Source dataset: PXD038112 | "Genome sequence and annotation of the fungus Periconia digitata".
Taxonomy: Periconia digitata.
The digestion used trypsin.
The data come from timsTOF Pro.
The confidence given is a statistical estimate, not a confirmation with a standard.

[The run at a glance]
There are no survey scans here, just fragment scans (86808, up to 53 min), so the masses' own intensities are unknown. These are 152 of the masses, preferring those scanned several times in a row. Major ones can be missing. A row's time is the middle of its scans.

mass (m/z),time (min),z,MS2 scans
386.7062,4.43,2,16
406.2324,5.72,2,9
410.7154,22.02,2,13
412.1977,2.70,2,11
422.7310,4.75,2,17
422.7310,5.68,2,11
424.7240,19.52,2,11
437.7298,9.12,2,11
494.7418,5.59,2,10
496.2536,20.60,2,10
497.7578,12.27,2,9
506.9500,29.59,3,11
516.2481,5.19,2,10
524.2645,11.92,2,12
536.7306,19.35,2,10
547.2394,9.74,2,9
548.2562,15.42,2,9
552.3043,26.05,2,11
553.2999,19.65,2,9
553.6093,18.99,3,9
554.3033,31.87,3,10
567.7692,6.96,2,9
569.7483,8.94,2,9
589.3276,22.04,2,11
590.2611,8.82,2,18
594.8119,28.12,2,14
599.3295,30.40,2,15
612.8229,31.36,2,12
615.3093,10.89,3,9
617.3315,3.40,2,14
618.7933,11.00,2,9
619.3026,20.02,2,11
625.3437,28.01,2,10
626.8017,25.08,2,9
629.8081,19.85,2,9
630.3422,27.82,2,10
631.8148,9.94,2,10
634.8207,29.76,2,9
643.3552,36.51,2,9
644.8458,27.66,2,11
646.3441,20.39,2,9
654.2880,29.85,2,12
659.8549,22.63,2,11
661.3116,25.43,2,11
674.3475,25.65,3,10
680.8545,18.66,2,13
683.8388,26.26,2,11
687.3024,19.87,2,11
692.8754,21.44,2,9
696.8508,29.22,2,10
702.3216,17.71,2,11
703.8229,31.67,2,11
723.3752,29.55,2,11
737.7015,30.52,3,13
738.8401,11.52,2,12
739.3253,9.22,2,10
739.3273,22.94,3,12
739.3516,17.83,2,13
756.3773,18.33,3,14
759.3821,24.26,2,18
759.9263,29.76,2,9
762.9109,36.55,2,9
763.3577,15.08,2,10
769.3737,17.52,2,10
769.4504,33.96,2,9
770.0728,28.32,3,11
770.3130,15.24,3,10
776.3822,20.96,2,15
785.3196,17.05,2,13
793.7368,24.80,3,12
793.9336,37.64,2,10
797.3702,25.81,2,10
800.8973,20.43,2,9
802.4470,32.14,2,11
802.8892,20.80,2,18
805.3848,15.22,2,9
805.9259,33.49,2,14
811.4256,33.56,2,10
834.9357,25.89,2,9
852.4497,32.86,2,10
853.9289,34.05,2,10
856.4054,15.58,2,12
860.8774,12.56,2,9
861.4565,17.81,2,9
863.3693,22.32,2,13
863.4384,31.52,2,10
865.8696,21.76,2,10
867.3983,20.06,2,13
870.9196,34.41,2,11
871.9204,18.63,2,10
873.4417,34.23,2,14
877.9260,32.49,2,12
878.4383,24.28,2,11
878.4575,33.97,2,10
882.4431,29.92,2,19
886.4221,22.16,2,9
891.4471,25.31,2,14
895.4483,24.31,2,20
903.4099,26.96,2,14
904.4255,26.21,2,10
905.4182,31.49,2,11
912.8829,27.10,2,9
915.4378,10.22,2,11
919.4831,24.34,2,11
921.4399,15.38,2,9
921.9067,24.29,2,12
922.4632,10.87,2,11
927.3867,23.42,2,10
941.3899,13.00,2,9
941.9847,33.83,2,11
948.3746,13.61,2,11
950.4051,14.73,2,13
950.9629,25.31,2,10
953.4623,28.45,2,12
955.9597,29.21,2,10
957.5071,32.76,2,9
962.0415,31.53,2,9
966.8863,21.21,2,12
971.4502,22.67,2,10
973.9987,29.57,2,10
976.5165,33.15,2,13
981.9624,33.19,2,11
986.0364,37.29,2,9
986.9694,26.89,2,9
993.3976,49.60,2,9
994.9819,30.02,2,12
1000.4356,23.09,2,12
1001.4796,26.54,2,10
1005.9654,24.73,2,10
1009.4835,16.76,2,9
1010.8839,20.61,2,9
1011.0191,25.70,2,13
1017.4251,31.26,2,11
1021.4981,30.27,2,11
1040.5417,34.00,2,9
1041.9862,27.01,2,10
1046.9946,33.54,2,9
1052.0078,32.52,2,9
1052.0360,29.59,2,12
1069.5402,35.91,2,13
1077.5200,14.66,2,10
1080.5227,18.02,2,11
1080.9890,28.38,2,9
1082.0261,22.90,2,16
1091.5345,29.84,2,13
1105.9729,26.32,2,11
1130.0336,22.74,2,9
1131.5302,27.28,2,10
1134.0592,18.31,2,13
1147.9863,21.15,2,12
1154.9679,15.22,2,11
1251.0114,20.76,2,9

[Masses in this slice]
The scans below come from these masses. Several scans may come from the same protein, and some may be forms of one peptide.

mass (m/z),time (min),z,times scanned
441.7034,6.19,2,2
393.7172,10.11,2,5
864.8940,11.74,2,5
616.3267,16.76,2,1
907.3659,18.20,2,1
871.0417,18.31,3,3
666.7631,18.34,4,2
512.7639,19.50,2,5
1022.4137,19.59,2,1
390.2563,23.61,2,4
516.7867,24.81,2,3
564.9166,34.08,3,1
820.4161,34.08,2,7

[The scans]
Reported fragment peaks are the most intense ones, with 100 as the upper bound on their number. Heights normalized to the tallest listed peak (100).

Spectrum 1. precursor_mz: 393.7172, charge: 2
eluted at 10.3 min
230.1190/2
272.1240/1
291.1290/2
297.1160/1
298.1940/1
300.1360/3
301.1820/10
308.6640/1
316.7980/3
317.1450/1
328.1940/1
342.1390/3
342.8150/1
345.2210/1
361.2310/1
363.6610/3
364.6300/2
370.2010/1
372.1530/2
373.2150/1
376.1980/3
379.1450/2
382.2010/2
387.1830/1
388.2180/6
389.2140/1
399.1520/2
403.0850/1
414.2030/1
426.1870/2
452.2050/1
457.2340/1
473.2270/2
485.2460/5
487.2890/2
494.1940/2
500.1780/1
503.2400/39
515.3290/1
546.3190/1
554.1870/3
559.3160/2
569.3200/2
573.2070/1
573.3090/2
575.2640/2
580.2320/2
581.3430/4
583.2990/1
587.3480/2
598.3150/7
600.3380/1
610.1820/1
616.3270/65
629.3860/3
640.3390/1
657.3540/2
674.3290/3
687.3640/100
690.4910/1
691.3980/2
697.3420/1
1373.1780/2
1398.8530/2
Annotated peaks: y3 +PGK = 301.1820; y4 +S = 388.2180; y5 +D = 503.2400; y6 +I = 616.3270; y6²⁺ = 308.6640; y7 +A = 687.3640; b6 = 583.2990; b7 +G = 640.3390; y4-H2O = 370.2010; y6-H2O = 598.3150; internal-AIDS = 387.1830
Candidates:
#1 VAIDSPGK (confidence 0.99)
From: RRM domain-containing protein (PDIGIT_LOCUS10049, A0A9W4UMH0)

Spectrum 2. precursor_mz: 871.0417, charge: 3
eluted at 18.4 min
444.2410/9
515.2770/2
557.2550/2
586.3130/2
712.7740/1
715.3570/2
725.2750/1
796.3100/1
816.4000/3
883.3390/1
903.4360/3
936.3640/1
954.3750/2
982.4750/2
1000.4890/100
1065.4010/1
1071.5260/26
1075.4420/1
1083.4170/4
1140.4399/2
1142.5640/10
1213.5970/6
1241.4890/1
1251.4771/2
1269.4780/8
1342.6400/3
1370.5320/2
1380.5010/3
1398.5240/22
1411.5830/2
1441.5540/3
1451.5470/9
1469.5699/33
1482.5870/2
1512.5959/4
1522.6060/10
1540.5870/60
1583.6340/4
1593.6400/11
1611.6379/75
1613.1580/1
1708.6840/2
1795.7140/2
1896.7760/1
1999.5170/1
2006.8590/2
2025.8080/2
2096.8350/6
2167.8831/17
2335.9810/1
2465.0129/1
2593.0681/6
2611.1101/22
Annotated peaks: y4 = 444.2410; y5 +A = 515.2770; y6 +A = 586.3130; y7 +E = 715.3570; y8 +T = 816.4000; y9 +S = 903.4360; y10 +P = 1000.4890; y11 +A = 1071.5260; y12 +A = 1142.5640; y13 +A = 1213.5970; y14 +E = 1342.6400; b6 = 725.2750; b7 +A = 796.3100; b8 +S = 883.3390; b9 +A = 954.3750; b10 +E = 1083.4170; b11 +G = 1140.4399; b12 +E = 1269.4780; b13 +E = 1398.5240; b14 +A = 1469.5699; b15 +A = 1540.5870; b16 +A = 1611.6379; b17 +P = 1708.6840; b18 +S = 1795.7140; b19 +T = 1896.7760; b20 +E = 2025.8080; b21 +A = 2096.8350; b22 +A = 2167.8831; b24 +PA = 2335.9810; b25 +E = 2465.0129; y10-H2O = 982.4750; b9-H2O = 936.3640; b10-H2O = 1065.4010; b12-H2O = 1251.4771; b13-H2O = 1380.5010; b14-H2O = 1451.5470; b16-H2O = 1593.6400; b22-H2O²⁺ = 1075.4420; a12 = 1241.4890; a13 = 1370.5320; a15 = 1512.5959; a16 = 1583.6340; p = 2611.1101; internal-PSTEAA = 557.2550
Candidates:
#1 EDDHLDASAEGEEAAAPSTEAAPAEK (confidence 0.99)
From: RRM domain-containing protein (PDIGIT_LOCUS10049, A0A9W4UMH0)

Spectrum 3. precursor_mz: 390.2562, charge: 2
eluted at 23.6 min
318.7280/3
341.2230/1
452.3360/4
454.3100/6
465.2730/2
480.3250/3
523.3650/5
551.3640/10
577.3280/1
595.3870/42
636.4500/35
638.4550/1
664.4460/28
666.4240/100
Annotated peaks: y5 = 595.3870; y6 +A = 666.4240; b4 = 454.3100; b5 +P = 551.3640; b6 +I = 664.4460; a5 = 523.3650; a6 = 636.4500; internal-LRPI = 480.3250
Candidates:
#1 IALRPIP (confidence 0.99)
From: RRM domain-containing protein (PDIGIT_LOCUS10049, A0A9W4UMH0)

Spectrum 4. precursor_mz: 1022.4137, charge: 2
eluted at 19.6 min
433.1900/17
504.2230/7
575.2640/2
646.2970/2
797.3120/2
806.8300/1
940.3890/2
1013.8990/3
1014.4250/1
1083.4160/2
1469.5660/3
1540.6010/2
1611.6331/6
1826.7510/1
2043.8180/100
Against scan 2, the neutral mass is about 567.29 Da lighter. Shared peaks include that scan's b10, b14, b15 and b16. Shifted by that mass: scan 2's y10 to 433.1900 (y4 here), y11 to 504.2230 (y5 here), y12 to 575.2640 (y6 here), y13 to 646.2970 (y7 here).
Annotated peaks: y4 = 433.1900; y5 +A = 504.2230; y6 +A = 575.2640; y7 +A = 646.2970; b10 = 1083.4160; b14 = 1469.5660; b15 +A = 1540.6010; b16 +A = 1611.6331; b16-H2O²⁺ = 797.3120; p-NH3²⁺ = 1013.8990; p = 2043.8180
Candidates:
#1 EDDHLDASAEGEEAAAPSTE (confidence 0.90)
From: RRM domain-containing protein (PDIGIT_LOCUS10049, A0A9W4UMH0)

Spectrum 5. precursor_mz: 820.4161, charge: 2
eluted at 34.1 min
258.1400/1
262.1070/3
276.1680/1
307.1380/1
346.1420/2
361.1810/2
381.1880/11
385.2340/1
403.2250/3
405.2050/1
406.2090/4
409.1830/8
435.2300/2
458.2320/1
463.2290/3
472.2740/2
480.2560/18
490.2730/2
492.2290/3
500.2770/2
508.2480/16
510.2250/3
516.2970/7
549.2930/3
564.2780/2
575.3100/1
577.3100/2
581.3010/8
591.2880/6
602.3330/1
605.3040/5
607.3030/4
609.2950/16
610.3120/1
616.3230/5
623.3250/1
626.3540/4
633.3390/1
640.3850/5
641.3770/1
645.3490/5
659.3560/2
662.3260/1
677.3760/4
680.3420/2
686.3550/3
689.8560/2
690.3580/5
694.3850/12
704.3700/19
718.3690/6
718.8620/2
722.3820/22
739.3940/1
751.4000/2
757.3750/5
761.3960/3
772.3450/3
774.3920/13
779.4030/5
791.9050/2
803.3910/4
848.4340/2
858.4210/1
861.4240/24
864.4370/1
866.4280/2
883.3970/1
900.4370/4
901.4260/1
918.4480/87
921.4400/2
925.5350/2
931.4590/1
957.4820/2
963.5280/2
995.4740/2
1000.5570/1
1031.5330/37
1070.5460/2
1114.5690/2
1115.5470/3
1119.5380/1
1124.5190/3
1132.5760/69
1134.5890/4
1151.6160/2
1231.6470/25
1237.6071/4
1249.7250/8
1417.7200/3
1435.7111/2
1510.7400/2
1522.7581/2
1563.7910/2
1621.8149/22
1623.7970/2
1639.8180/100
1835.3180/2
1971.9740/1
Annotated peaks: y3 +QQK = 403.2250; y5 +EL = 645.3490; y6 +E = 774.3920; y7 +S = 861.4240; y8 +G = 918.4480; y9 +L = 1031.5330; y10 +T = 1132.5760; y11 +V = 1231.6470; y11²⁺ = 616.3230; y12²⁺ +F = 689.8560; y13 +G = 1435.7111; y13²⁺ = 718.3690; y14²⁺ +F = 791.9050; b4 = 409.1830; b5 +V = 508.2480; b6 +T = 609.2950; b7 +L = 722.3820; b8 +G = 779.4030; b9 +S = 866.4280; b10 +E = 995.4740; b11 +E = 1124.5190; b12 +L = 1237.6071; y2-NH3 = 258.1400; y6-NH3 = 757.3750; y8-H2O = 900.4370; y8-NH3 = 901.4260; y10-H2O = 1114.5690; y10-NH3 = 1115.5470; y13-H2O = 1417.7200; b6-H2O = 591.2880; b7-H2O = 704.3700; b8-H2O = 761.3960; b9-H2O = 848.4340; a4 = 381.1880; a5 = 480.2560; a6 = 581.3010; a7 = 694.3850; p = 1639.8180
Candidates:
#1 GFGFVTLGSEELQQK (confidence 0.99)
From: RRM domain-containing protein (PDIGIT_LOCUS10049, A0A9W4UMH0)

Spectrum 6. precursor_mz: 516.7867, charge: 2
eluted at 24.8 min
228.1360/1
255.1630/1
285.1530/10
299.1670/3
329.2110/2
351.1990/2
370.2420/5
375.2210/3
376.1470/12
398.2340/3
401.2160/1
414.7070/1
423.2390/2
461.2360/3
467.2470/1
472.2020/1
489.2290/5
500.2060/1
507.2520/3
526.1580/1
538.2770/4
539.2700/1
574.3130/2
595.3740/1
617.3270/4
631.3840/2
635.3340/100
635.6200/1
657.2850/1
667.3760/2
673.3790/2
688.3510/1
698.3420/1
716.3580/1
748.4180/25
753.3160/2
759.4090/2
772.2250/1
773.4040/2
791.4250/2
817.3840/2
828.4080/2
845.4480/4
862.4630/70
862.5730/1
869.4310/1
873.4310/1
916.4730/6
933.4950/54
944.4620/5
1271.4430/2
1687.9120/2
Annotated peaks: y3 +DLK = 375.2210; y4 +Y = 538.2770; y5 +P = 635.3340; y6 +L = 748.4180; y7 +N = 862.4630; y8 +A = 933.4950; y8²⁺ = 467.2470; b3 +VAN = 285.1530; b4 +L = 398.2340; y5-H2O = 617.3270; y8-NH3 = 916.4730; b8-NH3 = 869.4310; a4 = 370.2420; internal-ANL = 299.1670; internal-PYD = 376.1470; internal-LPYD = 489.2290
Candidates:
#1 VANLPYDLK (confidence 0.99)
From: RRM domain-containing protein (PDIGIT_LOCUS10049, A0A9W4UMH0)

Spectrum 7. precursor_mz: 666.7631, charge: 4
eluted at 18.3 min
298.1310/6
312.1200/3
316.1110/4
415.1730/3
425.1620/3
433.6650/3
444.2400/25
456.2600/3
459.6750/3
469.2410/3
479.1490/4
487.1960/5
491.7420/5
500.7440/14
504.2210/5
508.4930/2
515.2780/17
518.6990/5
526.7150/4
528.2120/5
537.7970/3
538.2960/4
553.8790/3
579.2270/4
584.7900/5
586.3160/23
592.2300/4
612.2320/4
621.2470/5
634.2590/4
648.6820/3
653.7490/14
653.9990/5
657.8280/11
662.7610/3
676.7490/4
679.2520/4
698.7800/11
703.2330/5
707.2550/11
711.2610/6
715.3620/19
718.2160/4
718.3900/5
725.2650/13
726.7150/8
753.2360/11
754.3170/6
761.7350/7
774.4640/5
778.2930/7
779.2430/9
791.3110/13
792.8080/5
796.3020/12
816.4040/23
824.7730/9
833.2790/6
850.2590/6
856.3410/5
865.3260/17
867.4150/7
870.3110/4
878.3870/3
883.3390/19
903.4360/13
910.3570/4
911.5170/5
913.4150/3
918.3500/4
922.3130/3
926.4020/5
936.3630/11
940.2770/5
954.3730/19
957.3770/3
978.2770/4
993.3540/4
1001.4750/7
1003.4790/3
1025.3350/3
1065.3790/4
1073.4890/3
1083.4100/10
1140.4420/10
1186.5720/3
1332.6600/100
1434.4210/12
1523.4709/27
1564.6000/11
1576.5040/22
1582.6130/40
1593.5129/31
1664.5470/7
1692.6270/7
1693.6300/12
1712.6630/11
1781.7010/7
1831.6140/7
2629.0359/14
Against scan 2, the neutral mass is about 52.92 Da heavier. The peaks in common include that scan's b10, b11, y4, y5, y6, y7, y8 and y9. Moved by the same mass: scan 2's b15 to 1593.5129, b16 to 1664.5470.
Annotated peaks: y4 = 444.2400; y5 +A = 515.2780; y6 +A = 586.3160; y7 +E = 715.3620; y8 +T = 816.4040; y9 +S = 903.4360; y10²⁺ +P = 500.7440; y16²⁺ = 791.3110; y18 +AE = 1781.7010; b6 = 725.2650; b7 +A = 796.3020; b8 +S = 883.3390; b9 +A = 954.3730; b10 +E = 1083.4100; b11 +G = 1140.4420; b14²⁺ +E(+52.91)EA = 761.7350; b15 +A = 1593.5129; b16 +A = 1664.5470; y10-H2O²⁺ = 491.7420; y16-NH3 = 1564.6000; y17-H2O = 1692.6270; y17-NH3 = 1693.6300; b4-H2O = 479.1490; b5-H2O = 592.2300; b6-H2O = 707.2550; b7-H2O = 778.2930; b8-H2O = 865.3260; b9-H2O = 936.3630
Candidates:
#1 EDDHLDASAEGEEAAAPSTEAAPAEK and an iron(III) ion in place of three protons (+52.911 Da), position not fixed by the fragments (confidence 0.90)
From: RRM domain-containing protein (PDIGIT_LOCUS10049, A0A9W4UMH0)

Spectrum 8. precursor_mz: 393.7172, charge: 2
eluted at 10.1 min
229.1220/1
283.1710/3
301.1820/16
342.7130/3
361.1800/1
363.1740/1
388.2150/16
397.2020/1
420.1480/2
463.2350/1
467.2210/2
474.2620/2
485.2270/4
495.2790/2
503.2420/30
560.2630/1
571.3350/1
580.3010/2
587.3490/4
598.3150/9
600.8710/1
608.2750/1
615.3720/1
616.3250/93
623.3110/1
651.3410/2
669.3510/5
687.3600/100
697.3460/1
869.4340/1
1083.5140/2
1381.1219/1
Same precursor as scan 1 and at about the same time. The peaks in common include scan 1's y3, y4, y5, y6 and y7.
Annotated peaks: y3 +PGK = 301.1820; y4 +S = 388.2150; y5 +D = 503.2420; y6 +I = 616.3250; y7 +A = 687.3600; y3-H2O = 283.1710; y5-H2O = 485.2270; y6-H2O = 598.3150; y7-H2O = 669.3510
Candidates:
#1 VAIDSPGK (confidence 0.99)
From: RRM domain-containing protein (PDIGIT_LOCUS10049, A0A9W4UMH0)

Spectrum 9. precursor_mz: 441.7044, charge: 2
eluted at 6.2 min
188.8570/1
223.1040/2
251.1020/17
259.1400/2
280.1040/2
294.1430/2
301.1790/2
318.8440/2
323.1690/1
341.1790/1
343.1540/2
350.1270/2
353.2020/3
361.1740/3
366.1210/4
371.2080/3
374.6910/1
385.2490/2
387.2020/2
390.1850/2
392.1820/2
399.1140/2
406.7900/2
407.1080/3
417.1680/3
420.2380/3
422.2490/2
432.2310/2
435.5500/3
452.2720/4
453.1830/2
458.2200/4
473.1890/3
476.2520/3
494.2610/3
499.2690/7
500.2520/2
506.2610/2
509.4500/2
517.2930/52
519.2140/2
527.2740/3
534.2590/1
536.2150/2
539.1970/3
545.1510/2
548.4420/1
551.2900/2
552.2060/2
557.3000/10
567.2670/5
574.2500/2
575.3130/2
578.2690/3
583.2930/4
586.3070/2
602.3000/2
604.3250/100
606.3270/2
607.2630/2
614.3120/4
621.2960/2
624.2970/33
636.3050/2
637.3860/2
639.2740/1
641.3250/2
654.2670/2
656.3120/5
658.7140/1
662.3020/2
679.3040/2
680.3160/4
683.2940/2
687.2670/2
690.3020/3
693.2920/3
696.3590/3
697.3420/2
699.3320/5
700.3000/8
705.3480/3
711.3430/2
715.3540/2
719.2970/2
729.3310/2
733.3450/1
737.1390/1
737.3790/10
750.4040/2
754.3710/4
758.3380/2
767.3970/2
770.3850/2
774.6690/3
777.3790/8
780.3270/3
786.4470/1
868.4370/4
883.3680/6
Annotated peaks: y4 = 420.2380; y5 +P = 517.2930; y6 +S = 604.3250; y7 +Y = 767.3970; a2 = 251.1020
Candidates:
#1 DYSPTTAK (confidence 0.70)
From: RRM domain-containing protein (PDIGIT_LOCUS10049, A0A9W4UMH0), if the peptide is right

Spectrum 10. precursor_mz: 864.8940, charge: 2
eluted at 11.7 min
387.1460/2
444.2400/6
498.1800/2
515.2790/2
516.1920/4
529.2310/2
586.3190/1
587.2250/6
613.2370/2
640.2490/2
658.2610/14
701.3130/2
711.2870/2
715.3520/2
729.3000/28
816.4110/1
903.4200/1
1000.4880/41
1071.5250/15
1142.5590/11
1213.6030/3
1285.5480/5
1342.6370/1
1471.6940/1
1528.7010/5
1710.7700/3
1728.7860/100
Against scan 2, this peptide measures about 882.33 Da lighter. The peaks in common include scan 2's y7, y8, y9, y10, y11, y12, y13 and y14. Shifted by that mass: that scan's b12 to 387.1460 (b4 here), b13 to 516.1920 (b5 here), b15 to 658.2610 (b7 here), b16 to 729.3000 (b8 here), b22 to 1285.5480 (b14 here).
Annotated peaks: y4 = 444.2400; y5 +A = 515.2790; y6 +A = 586.3190; y7 +E = 715.3520; y8 +T = 816.4110; y9 +S = 903.4200; y10 +P = 1000.4880; y11 +A = 1071.5250; y12 +A = 1142.5590; y13 +A = 1213.6030; y14 +E = 1342.6370; y15 +E = 1471.6940; y16 +G = 1528.7010; b4 = 387.1460; b5 +E = 516.1920; b6 +A = 587.2250; b7 +A = 658.2610; b8 +A = 729.3000; b14 = 1285.5480; b5-H2O = 498.1800; b7-H2O = 640.2490; b8-H2O = 711.2870; p = 1728.7860
Candidates:
#1 AEGEEAAAPSTEAAPAEK (confidence 0.99)
From: RRM domain-containing protein (PDIGIT_LOCUS10049, A0A9W4UMH0)

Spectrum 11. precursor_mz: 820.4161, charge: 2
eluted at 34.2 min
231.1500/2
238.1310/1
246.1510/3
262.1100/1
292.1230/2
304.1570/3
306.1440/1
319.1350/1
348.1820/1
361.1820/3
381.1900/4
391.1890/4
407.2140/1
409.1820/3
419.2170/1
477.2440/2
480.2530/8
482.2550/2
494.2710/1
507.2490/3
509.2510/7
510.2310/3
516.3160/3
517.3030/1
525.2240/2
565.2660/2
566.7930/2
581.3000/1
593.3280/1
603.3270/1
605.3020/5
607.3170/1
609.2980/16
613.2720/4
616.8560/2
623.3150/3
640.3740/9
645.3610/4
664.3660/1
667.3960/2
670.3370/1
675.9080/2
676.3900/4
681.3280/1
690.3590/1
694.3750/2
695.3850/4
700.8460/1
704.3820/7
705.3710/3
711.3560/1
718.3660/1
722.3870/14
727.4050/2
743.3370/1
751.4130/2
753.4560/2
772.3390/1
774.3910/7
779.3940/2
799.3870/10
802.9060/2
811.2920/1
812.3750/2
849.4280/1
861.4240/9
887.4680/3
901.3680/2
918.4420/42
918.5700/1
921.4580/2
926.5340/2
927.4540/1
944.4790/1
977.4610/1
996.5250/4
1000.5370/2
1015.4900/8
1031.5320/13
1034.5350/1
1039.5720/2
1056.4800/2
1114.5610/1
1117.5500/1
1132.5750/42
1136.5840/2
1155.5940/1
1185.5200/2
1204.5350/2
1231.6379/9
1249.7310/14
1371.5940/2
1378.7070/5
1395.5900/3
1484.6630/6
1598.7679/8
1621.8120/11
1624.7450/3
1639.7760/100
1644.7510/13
Same precursor as scan 5 and at about the same time. Shared peaks include scan 5's y5, y6, y7, y8, y9, y10, y11 and y13²⁺.
Annotated peaks: y4 = 516.3160; y5 +E = 645.3610; y6 +E = 774.3910; y7 +S = 861.4240; y8 +G = 918.4420; y9 +L = 1031.5320; y10 +T = 1132.5750; y10²⁺ = 566.7930; y11 +V = 1231.6379; y12 +F = 1378.7070; y13²⁺ +G = 718.3660; b4 = 409.1820; b6 +VT = 609.2980; b7 +L = 722.3870; b8 +G = 779.3940; y10-H2O = 1114.5610; y11-H2O²⁺ = 607.3170; b7-H2O = 704.3820; b10-H2O = 977.4610; a4 = 381.1900; a6 = 581.3000
Candidates:
#1 GFGFVTLGSEELQQK (confidence 0.99)
From: RRM domain-containing protein (PDIGIT_LOCUS10049, A0A9W4UMH0)

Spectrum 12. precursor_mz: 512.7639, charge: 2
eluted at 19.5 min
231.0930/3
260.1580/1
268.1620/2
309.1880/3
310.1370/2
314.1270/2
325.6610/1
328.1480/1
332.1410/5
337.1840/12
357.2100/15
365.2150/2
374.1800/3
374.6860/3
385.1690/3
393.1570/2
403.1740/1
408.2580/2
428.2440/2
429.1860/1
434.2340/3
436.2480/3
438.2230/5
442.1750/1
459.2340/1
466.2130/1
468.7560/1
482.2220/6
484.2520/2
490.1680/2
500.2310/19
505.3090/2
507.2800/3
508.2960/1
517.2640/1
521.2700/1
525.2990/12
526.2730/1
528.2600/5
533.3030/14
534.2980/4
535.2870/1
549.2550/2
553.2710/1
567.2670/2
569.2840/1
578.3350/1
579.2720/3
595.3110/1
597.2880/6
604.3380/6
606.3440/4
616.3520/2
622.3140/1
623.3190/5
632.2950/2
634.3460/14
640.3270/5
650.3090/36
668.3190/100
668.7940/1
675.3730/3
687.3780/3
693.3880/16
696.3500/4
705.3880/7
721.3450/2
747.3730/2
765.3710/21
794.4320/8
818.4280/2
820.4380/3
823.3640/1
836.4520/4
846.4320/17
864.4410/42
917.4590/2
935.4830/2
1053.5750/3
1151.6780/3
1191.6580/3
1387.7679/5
Annotated peaks: y3 +VAA = 260.1580; y4 +P = 357.2100; y5 +A = 428.2440; y6 +P = 525.2990; y8 +PA = 693.3880; y9 +T = 794.4320; b2 +TE = 231.0930; b3 +T = 332.1410; b5 +PA = 500.2310; b6 +P = 597.2880; b7 +A = 668.3190; b8 +P = 765.3710; b9 +V = 864.4410; b10 +A = 935.4830; b3-H2O = 314.1270; b5-H2O = 482.2220; b6-H2O = 579.2720; b7-H2O = 650.3090; b9-H2O = 846.4320; b10-H2O = 917.4590; a6 = 569.2840; a7 = 640.3270; internal-APV = 268.1620; internal-ETP-H2O = 310.1370; internal-ETP = 328.1480; internal-PAPA = 337.1840; internal-PAPV = 365.2150; internal-PAPAP = 434.2340; internal-PAPVA = 436.2480; internal-PAPAPV = 533.3030
Candidates:
#1 TETPAPAPVAA (confidence 0.99)
From: RRM domain-containing protein (PDIGIT_LOCUS10049, A0A9W4UMH0)

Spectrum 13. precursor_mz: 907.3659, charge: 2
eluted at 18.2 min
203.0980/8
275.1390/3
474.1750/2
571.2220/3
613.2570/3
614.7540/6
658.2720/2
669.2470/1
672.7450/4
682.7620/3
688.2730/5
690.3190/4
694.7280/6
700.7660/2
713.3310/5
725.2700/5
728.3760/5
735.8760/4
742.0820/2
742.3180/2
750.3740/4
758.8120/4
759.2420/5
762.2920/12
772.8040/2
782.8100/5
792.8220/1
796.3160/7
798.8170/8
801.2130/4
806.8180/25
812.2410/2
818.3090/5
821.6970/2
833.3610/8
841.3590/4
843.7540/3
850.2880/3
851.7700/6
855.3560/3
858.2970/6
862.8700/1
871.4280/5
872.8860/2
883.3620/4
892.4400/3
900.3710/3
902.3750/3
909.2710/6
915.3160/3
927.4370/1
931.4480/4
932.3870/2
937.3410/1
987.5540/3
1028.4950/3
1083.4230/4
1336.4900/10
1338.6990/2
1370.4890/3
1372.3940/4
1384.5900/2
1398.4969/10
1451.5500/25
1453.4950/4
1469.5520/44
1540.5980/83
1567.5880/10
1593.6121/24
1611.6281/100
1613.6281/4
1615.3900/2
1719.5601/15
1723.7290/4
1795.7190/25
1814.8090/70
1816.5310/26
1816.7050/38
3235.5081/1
Relative to scan 4, this peptide measures about 230.10 Da lighter. Recurring here: scan 4's b10, b14, b15 and b16.
Annotated peaks: b6 = 725.2700; b7 +A = 796.3160; b10 +SAE = 1083.4230; b14 = 1469.5520; b15 +A = 1540.5980; b16 +A = 1611.6281; b14-H2O = 1451.5500; b16-H2O = 1593.6121
Candidates:
#1 EDDHLDASAEGEEAAAPS (confidence 0.65)
From: RRM domain-containing protein (PDIGIT_LOCUS10049, A0A9W4UMH0), if the peptide is right

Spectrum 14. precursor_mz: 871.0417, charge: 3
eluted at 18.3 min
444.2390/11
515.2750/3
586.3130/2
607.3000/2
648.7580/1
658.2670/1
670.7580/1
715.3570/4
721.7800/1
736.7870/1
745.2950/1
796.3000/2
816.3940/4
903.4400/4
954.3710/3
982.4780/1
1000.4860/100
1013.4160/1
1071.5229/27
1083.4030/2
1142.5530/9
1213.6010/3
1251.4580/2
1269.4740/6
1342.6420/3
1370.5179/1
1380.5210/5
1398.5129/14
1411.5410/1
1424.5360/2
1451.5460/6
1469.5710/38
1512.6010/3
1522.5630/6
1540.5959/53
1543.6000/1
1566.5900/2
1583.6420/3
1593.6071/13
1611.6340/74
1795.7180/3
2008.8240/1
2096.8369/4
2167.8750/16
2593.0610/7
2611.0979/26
The same precursor as scan 2 and at about the same time. Recurring here: scan 2's y7, y8, y9, y10, y11, y12, y13 and y14.
Annotated peaks: y4 = 444.2390; y5 +A = 515.2750; y6 +A = 586.3130; y7 +E = 715.3570; y8 +T = 816.3940; y9 +S = 903.4400; y10 +P = 1000.4860; y11 +A = 1071.5229; y12 +A = 1142.5530; y13 +A = 1213.6010; y13²⁺ = 607.3000; y14 +E = 1342.6420; b7 = 796.3000; b9 +SA = 954.3710; b10 +E = 1083.4030; b12 +GE = 1269.4740; b13 +E = 1398.5129; b14 +A = 1469.5710; b15 +A = 1540.5959; b16 +A = 1611.6340; b18 +PS = 1795.7180; b20²⁺ +TE = 1013.4160; b21 +A = 2096.8369; b22 +A = 2167.8750; y10-H2O = 982.4780; b12-H2O = 1251.4580; b13-H2O = 1380.5210; b14-H2O = 1451.5460; b15-H2O = 1522.5630; b16-H2O = 1593.6071; a13 = 1370.5179; a15 = 1512.6010; a16 = 1583.6420; p = 2611.0979
Candidates:
#1 EDDHLDASAEGEEAAAPSTEAAPAEK (confidence 0.99)
From: RRM domain-containing protein (PDIGIT_LOCUS10049, A0A9W4UMH0)

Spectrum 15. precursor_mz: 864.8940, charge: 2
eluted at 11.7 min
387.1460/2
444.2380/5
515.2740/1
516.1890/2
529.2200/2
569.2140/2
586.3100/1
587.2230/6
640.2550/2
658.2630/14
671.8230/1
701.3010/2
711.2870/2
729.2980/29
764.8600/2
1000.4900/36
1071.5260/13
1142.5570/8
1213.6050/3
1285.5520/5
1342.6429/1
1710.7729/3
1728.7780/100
Same precursor as scan 10 and at about the same time. Shared peaks include scan 10's y4, y5, y6, y10, y11, y12, y13 and y14.
Annotated peaks: y4 = 444.2380; y5 +A = 515.2740; y6 +A = 586.3100; y10 = 1000.4900; y11 +A = 1071.5260; y12 +A = 1142.5570; y13 +A = 1213.6050; y14 +E = 1342.6429; y14²⁺ = 671.8230; y16²⁺ +GE = 764.8600; b4 = 387.1460; b5 +E = 516.1890; b6 +A = 587.2230; b7 +A = 658.2630; b8 +A = 729.2980; b14 = 1285.5520; b6-H2O = 569.2140; b7-H2O = 640.2550; b8-H2O = 711.2870; a8 = 701.3010; p = 1728.7780
Candidates:
#1 AEGEEAAAPSTEAAPAEK (confidence 0.99)
From: RRM domain-containing protein (PDIGIT_LOCUS10049, A0A9W4UMH0)

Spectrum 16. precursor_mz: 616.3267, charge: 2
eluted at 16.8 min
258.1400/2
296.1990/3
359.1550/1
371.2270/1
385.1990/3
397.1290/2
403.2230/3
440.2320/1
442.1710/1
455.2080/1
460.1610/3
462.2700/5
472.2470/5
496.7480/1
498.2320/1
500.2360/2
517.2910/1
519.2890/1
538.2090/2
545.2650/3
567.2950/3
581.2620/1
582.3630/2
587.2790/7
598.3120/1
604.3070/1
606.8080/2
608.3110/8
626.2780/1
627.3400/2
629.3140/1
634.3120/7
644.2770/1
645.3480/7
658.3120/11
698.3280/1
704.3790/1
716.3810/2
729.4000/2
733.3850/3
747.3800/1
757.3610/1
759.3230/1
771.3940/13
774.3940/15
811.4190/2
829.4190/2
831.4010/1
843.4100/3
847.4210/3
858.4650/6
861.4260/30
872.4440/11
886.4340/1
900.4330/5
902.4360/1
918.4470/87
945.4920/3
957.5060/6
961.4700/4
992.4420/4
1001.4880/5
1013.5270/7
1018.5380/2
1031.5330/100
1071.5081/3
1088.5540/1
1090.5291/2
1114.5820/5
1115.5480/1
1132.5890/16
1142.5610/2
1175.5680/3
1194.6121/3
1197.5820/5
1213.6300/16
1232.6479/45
Relative to scan 5, the neutral mass is about 408.18 Da lighter. The peaks in common include scan 5's y3, y5, y6, y7, y8, y9 and y10. Shifted by that mass: that scan's b8 to 371.2270 (b4 here), b12 to 829.4190 (b8 here).
Annotated peaks: y3 +QQK = 403.2230; y5 +EL = 645.3480; y6 +E = 774.3940; y7 +S = 861.4260; y8 +G = 918.4470; y9 +L = 1031.5330; y10 +T = 1132.5890; b4 = 371.2270; b8 = 829.4190; b9 +Q = 957.5060; y2-NH3 = 258.1400; y5-H2O = 627.3400; y6-NH3 = 757.3610; y7-H2O = 843.4100; y8-H2O = 900.4330; y9-H2O = 1013.5270; y10-H2O = 1114.5820; y10-NH3 = 1115.5480; b3-H2O = 296.1990; b7-H2O = 698.3280; b8-H2O = 811.4190; internal-EELQ = 500.2360
Candidates:
#1 VTLGSEELQQK (confidence 0.99)
From: RRM domain-containing protein (PDIGIT_LOCUS10049, A0A9W4UMH0)

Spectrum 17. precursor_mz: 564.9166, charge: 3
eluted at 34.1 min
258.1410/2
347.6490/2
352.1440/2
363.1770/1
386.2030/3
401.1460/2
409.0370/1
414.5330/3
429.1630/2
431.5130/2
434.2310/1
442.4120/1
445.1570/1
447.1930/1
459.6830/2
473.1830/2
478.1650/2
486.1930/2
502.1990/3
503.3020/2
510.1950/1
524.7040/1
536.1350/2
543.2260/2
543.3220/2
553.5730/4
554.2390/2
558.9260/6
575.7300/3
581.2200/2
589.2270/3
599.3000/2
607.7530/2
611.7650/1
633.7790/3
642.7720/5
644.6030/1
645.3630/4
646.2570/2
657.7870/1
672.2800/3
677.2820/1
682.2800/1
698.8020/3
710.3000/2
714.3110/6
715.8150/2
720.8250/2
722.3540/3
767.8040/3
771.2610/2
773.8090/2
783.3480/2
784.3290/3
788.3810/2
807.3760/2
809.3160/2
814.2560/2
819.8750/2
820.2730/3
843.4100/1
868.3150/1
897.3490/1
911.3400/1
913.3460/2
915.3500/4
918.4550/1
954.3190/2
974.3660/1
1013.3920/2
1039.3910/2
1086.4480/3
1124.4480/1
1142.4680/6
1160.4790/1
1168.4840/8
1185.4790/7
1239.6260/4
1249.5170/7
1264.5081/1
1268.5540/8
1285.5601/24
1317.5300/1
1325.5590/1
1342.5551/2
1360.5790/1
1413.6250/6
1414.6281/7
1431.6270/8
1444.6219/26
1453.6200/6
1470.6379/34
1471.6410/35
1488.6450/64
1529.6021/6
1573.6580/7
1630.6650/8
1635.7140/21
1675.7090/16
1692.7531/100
Annotated peaks: none made
Candidates: no reliable match

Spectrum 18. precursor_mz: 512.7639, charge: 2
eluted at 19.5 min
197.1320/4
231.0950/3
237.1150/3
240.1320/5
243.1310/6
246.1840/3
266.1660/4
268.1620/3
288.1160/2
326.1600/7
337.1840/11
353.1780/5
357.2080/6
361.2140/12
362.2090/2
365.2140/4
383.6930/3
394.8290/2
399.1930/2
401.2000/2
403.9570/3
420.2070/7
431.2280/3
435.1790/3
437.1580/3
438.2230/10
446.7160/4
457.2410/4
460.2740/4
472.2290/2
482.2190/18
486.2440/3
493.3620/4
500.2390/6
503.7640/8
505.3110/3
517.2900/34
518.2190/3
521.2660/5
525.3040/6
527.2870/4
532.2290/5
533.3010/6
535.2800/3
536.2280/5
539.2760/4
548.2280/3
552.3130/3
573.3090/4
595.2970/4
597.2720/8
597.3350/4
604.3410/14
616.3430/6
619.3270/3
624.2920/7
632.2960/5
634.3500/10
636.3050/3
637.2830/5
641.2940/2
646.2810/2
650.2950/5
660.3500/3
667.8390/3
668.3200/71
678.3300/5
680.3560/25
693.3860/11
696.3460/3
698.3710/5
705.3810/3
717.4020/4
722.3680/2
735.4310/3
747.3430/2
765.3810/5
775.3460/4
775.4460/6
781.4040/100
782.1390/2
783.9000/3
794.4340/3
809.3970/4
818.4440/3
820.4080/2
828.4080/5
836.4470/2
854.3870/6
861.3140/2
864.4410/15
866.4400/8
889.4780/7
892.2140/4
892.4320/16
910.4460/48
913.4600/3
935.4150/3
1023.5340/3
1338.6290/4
The same precursor as scan 12 and at about the same time. The peaks in common include scan 12's b5, b7, b8, b9, y4, y6, y8 and y9.
Annotated peaks: y4 = 357.2080; y6 +PA = 525.3040; y8 +PA = 693.3860; y9 +T = 794.4340; b2 +TE = 231.0950; b5 +TPA = 500.2390; b6 +P = 597.2720; b7 +A = 668.3200; b8 +P = 765.3810; b9 +V = 864.4410; b5-H2O = 482.2190; a9 = 836.4470; p-H2O²⁺ = 503.7640; internal-APA = 240.1320; internal-APV = 268.1620; internal-PAPA = 337.1840; internal-PAPV = 365.2140; internal-PAPAPV = 533.3010
Candidates:
#1 TETPAPAPVAA (confidence 0.99)
From: RRM domain-containing protein (PDIGIT_LOCUS10049, A0A9W4UMH0)

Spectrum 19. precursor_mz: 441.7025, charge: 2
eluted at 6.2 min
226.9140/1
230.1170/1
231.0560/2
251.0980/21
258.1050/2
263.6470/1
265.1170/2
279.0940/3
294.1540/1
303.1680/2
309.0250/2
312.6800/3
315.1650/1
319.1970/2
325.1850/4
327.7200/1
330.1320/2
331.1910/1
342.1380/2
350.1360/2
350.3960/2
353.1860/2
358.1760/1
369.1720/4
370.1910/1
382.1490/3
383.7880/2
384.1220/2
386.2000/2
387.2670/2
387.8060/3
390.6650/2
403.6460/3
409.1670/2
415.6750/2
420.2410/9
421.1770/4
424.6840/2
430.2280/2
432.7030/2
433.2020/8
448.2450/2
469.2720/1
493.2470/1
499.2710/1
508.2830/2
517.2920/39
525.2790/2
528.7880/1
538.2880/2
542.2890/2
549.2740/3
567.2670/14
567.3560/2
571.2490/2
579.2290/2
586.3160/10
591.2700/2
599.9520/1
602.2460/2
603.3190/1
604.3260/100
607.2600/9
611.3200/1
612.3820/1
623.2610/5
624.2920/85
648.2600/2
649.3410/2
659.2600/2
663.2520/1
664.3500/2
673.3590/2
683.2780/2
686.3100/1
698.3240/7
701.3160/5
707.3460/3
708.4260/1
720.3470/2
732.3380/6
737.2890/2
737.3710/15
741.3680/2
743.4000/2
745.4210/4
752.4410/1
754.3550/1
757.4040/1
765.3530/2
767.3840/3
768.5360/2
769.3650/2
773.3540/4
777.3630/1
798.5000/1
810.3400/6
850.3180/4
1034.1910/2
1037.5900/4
Annotated peaks: y3 +TAK = 319.1970; y4 +T = 420.2410; y5 +P = 517.2920; y6 +S = 604.3260; y7 +Y = 767.3840; b2 +DY = 279.0940; y6-H2O = 586.3160; y6-NH3²⁺ = 294.1540; a2 = 251.0980; p-H2O²⁺ = 432.7030
Candidates:
#1 DYSPTTAK (confidence 0.90)
From: RRM domain-containing protein (PDIGIT_LOCUS10049, A0A9W4UMH0)

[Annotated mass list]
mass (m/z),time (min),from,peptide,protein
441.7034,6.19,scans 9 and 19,DYSPTTAK,RRM domain-containing protein (A0A9W4UMH0)
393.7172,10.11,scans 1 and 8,VAIDSPGK,RRM domain-containing protein (A0A9W4UMH0)
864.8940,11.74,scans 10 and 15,AEGEEAAAPSTEAAPAEK,RRM domain-containing protein (A0A9W4UMH0)
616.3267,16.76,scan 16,VTLGSEELQQK,RRM domain-containing protein (A0A9W4UMH0)
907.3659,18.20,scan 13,EDDHLDASAEGEEAAAPS (uncertain),"RRM domain-containing protein (A0A9W4UMH0), if the peptide is right"
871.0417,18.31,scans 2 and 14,EDDHLDASAEGEEAAAPSTEAAPAEK,RRM domain-containing protein (A0A9W4UMH0)
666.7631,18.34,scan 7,"EDDHLDASAEGEEAAAPSTEAAPAEK plus an iron(III) ion in place of three protons (+52.911 Da), site not determined",RRM domain-containing protein (A0A9W4UMH0)
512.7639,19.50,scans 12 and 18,TETPAPAPVAA,RRM domain-containing protein (A0A9W4UMH0)
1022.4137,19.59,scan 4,EDDHLDASAEGEEAAAPSTE,RRM domain-containing protein (A0A9W4UMH0)
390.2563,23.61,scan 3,IALRPIP,RRM domain-containing protein (A0A9W4UMH0)
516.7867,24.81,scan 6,VANLPYDLK,RRM domain-containing protein (A0A9W4UMH0)
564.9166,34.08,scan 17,unknown,-
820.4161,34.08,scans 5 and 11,GFGFVTLGSEELQQK,RRM domain-containing protein (A0A9W4UMH0)

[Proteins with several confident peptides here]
- Scans 1, 2, 3, 4, 5, 6, 7, 8, 10, 11, 12, 14, 15, 16, 18 and 19: 10 peptides of RRM domain-containing protein (PDIGIT_LOCUS10049, A0A9W4UMH0). These scans cover residues 240-248, 258-272, 290-304 and 323-367 of its 367 residues. Scans 9 and 13 may belong here too.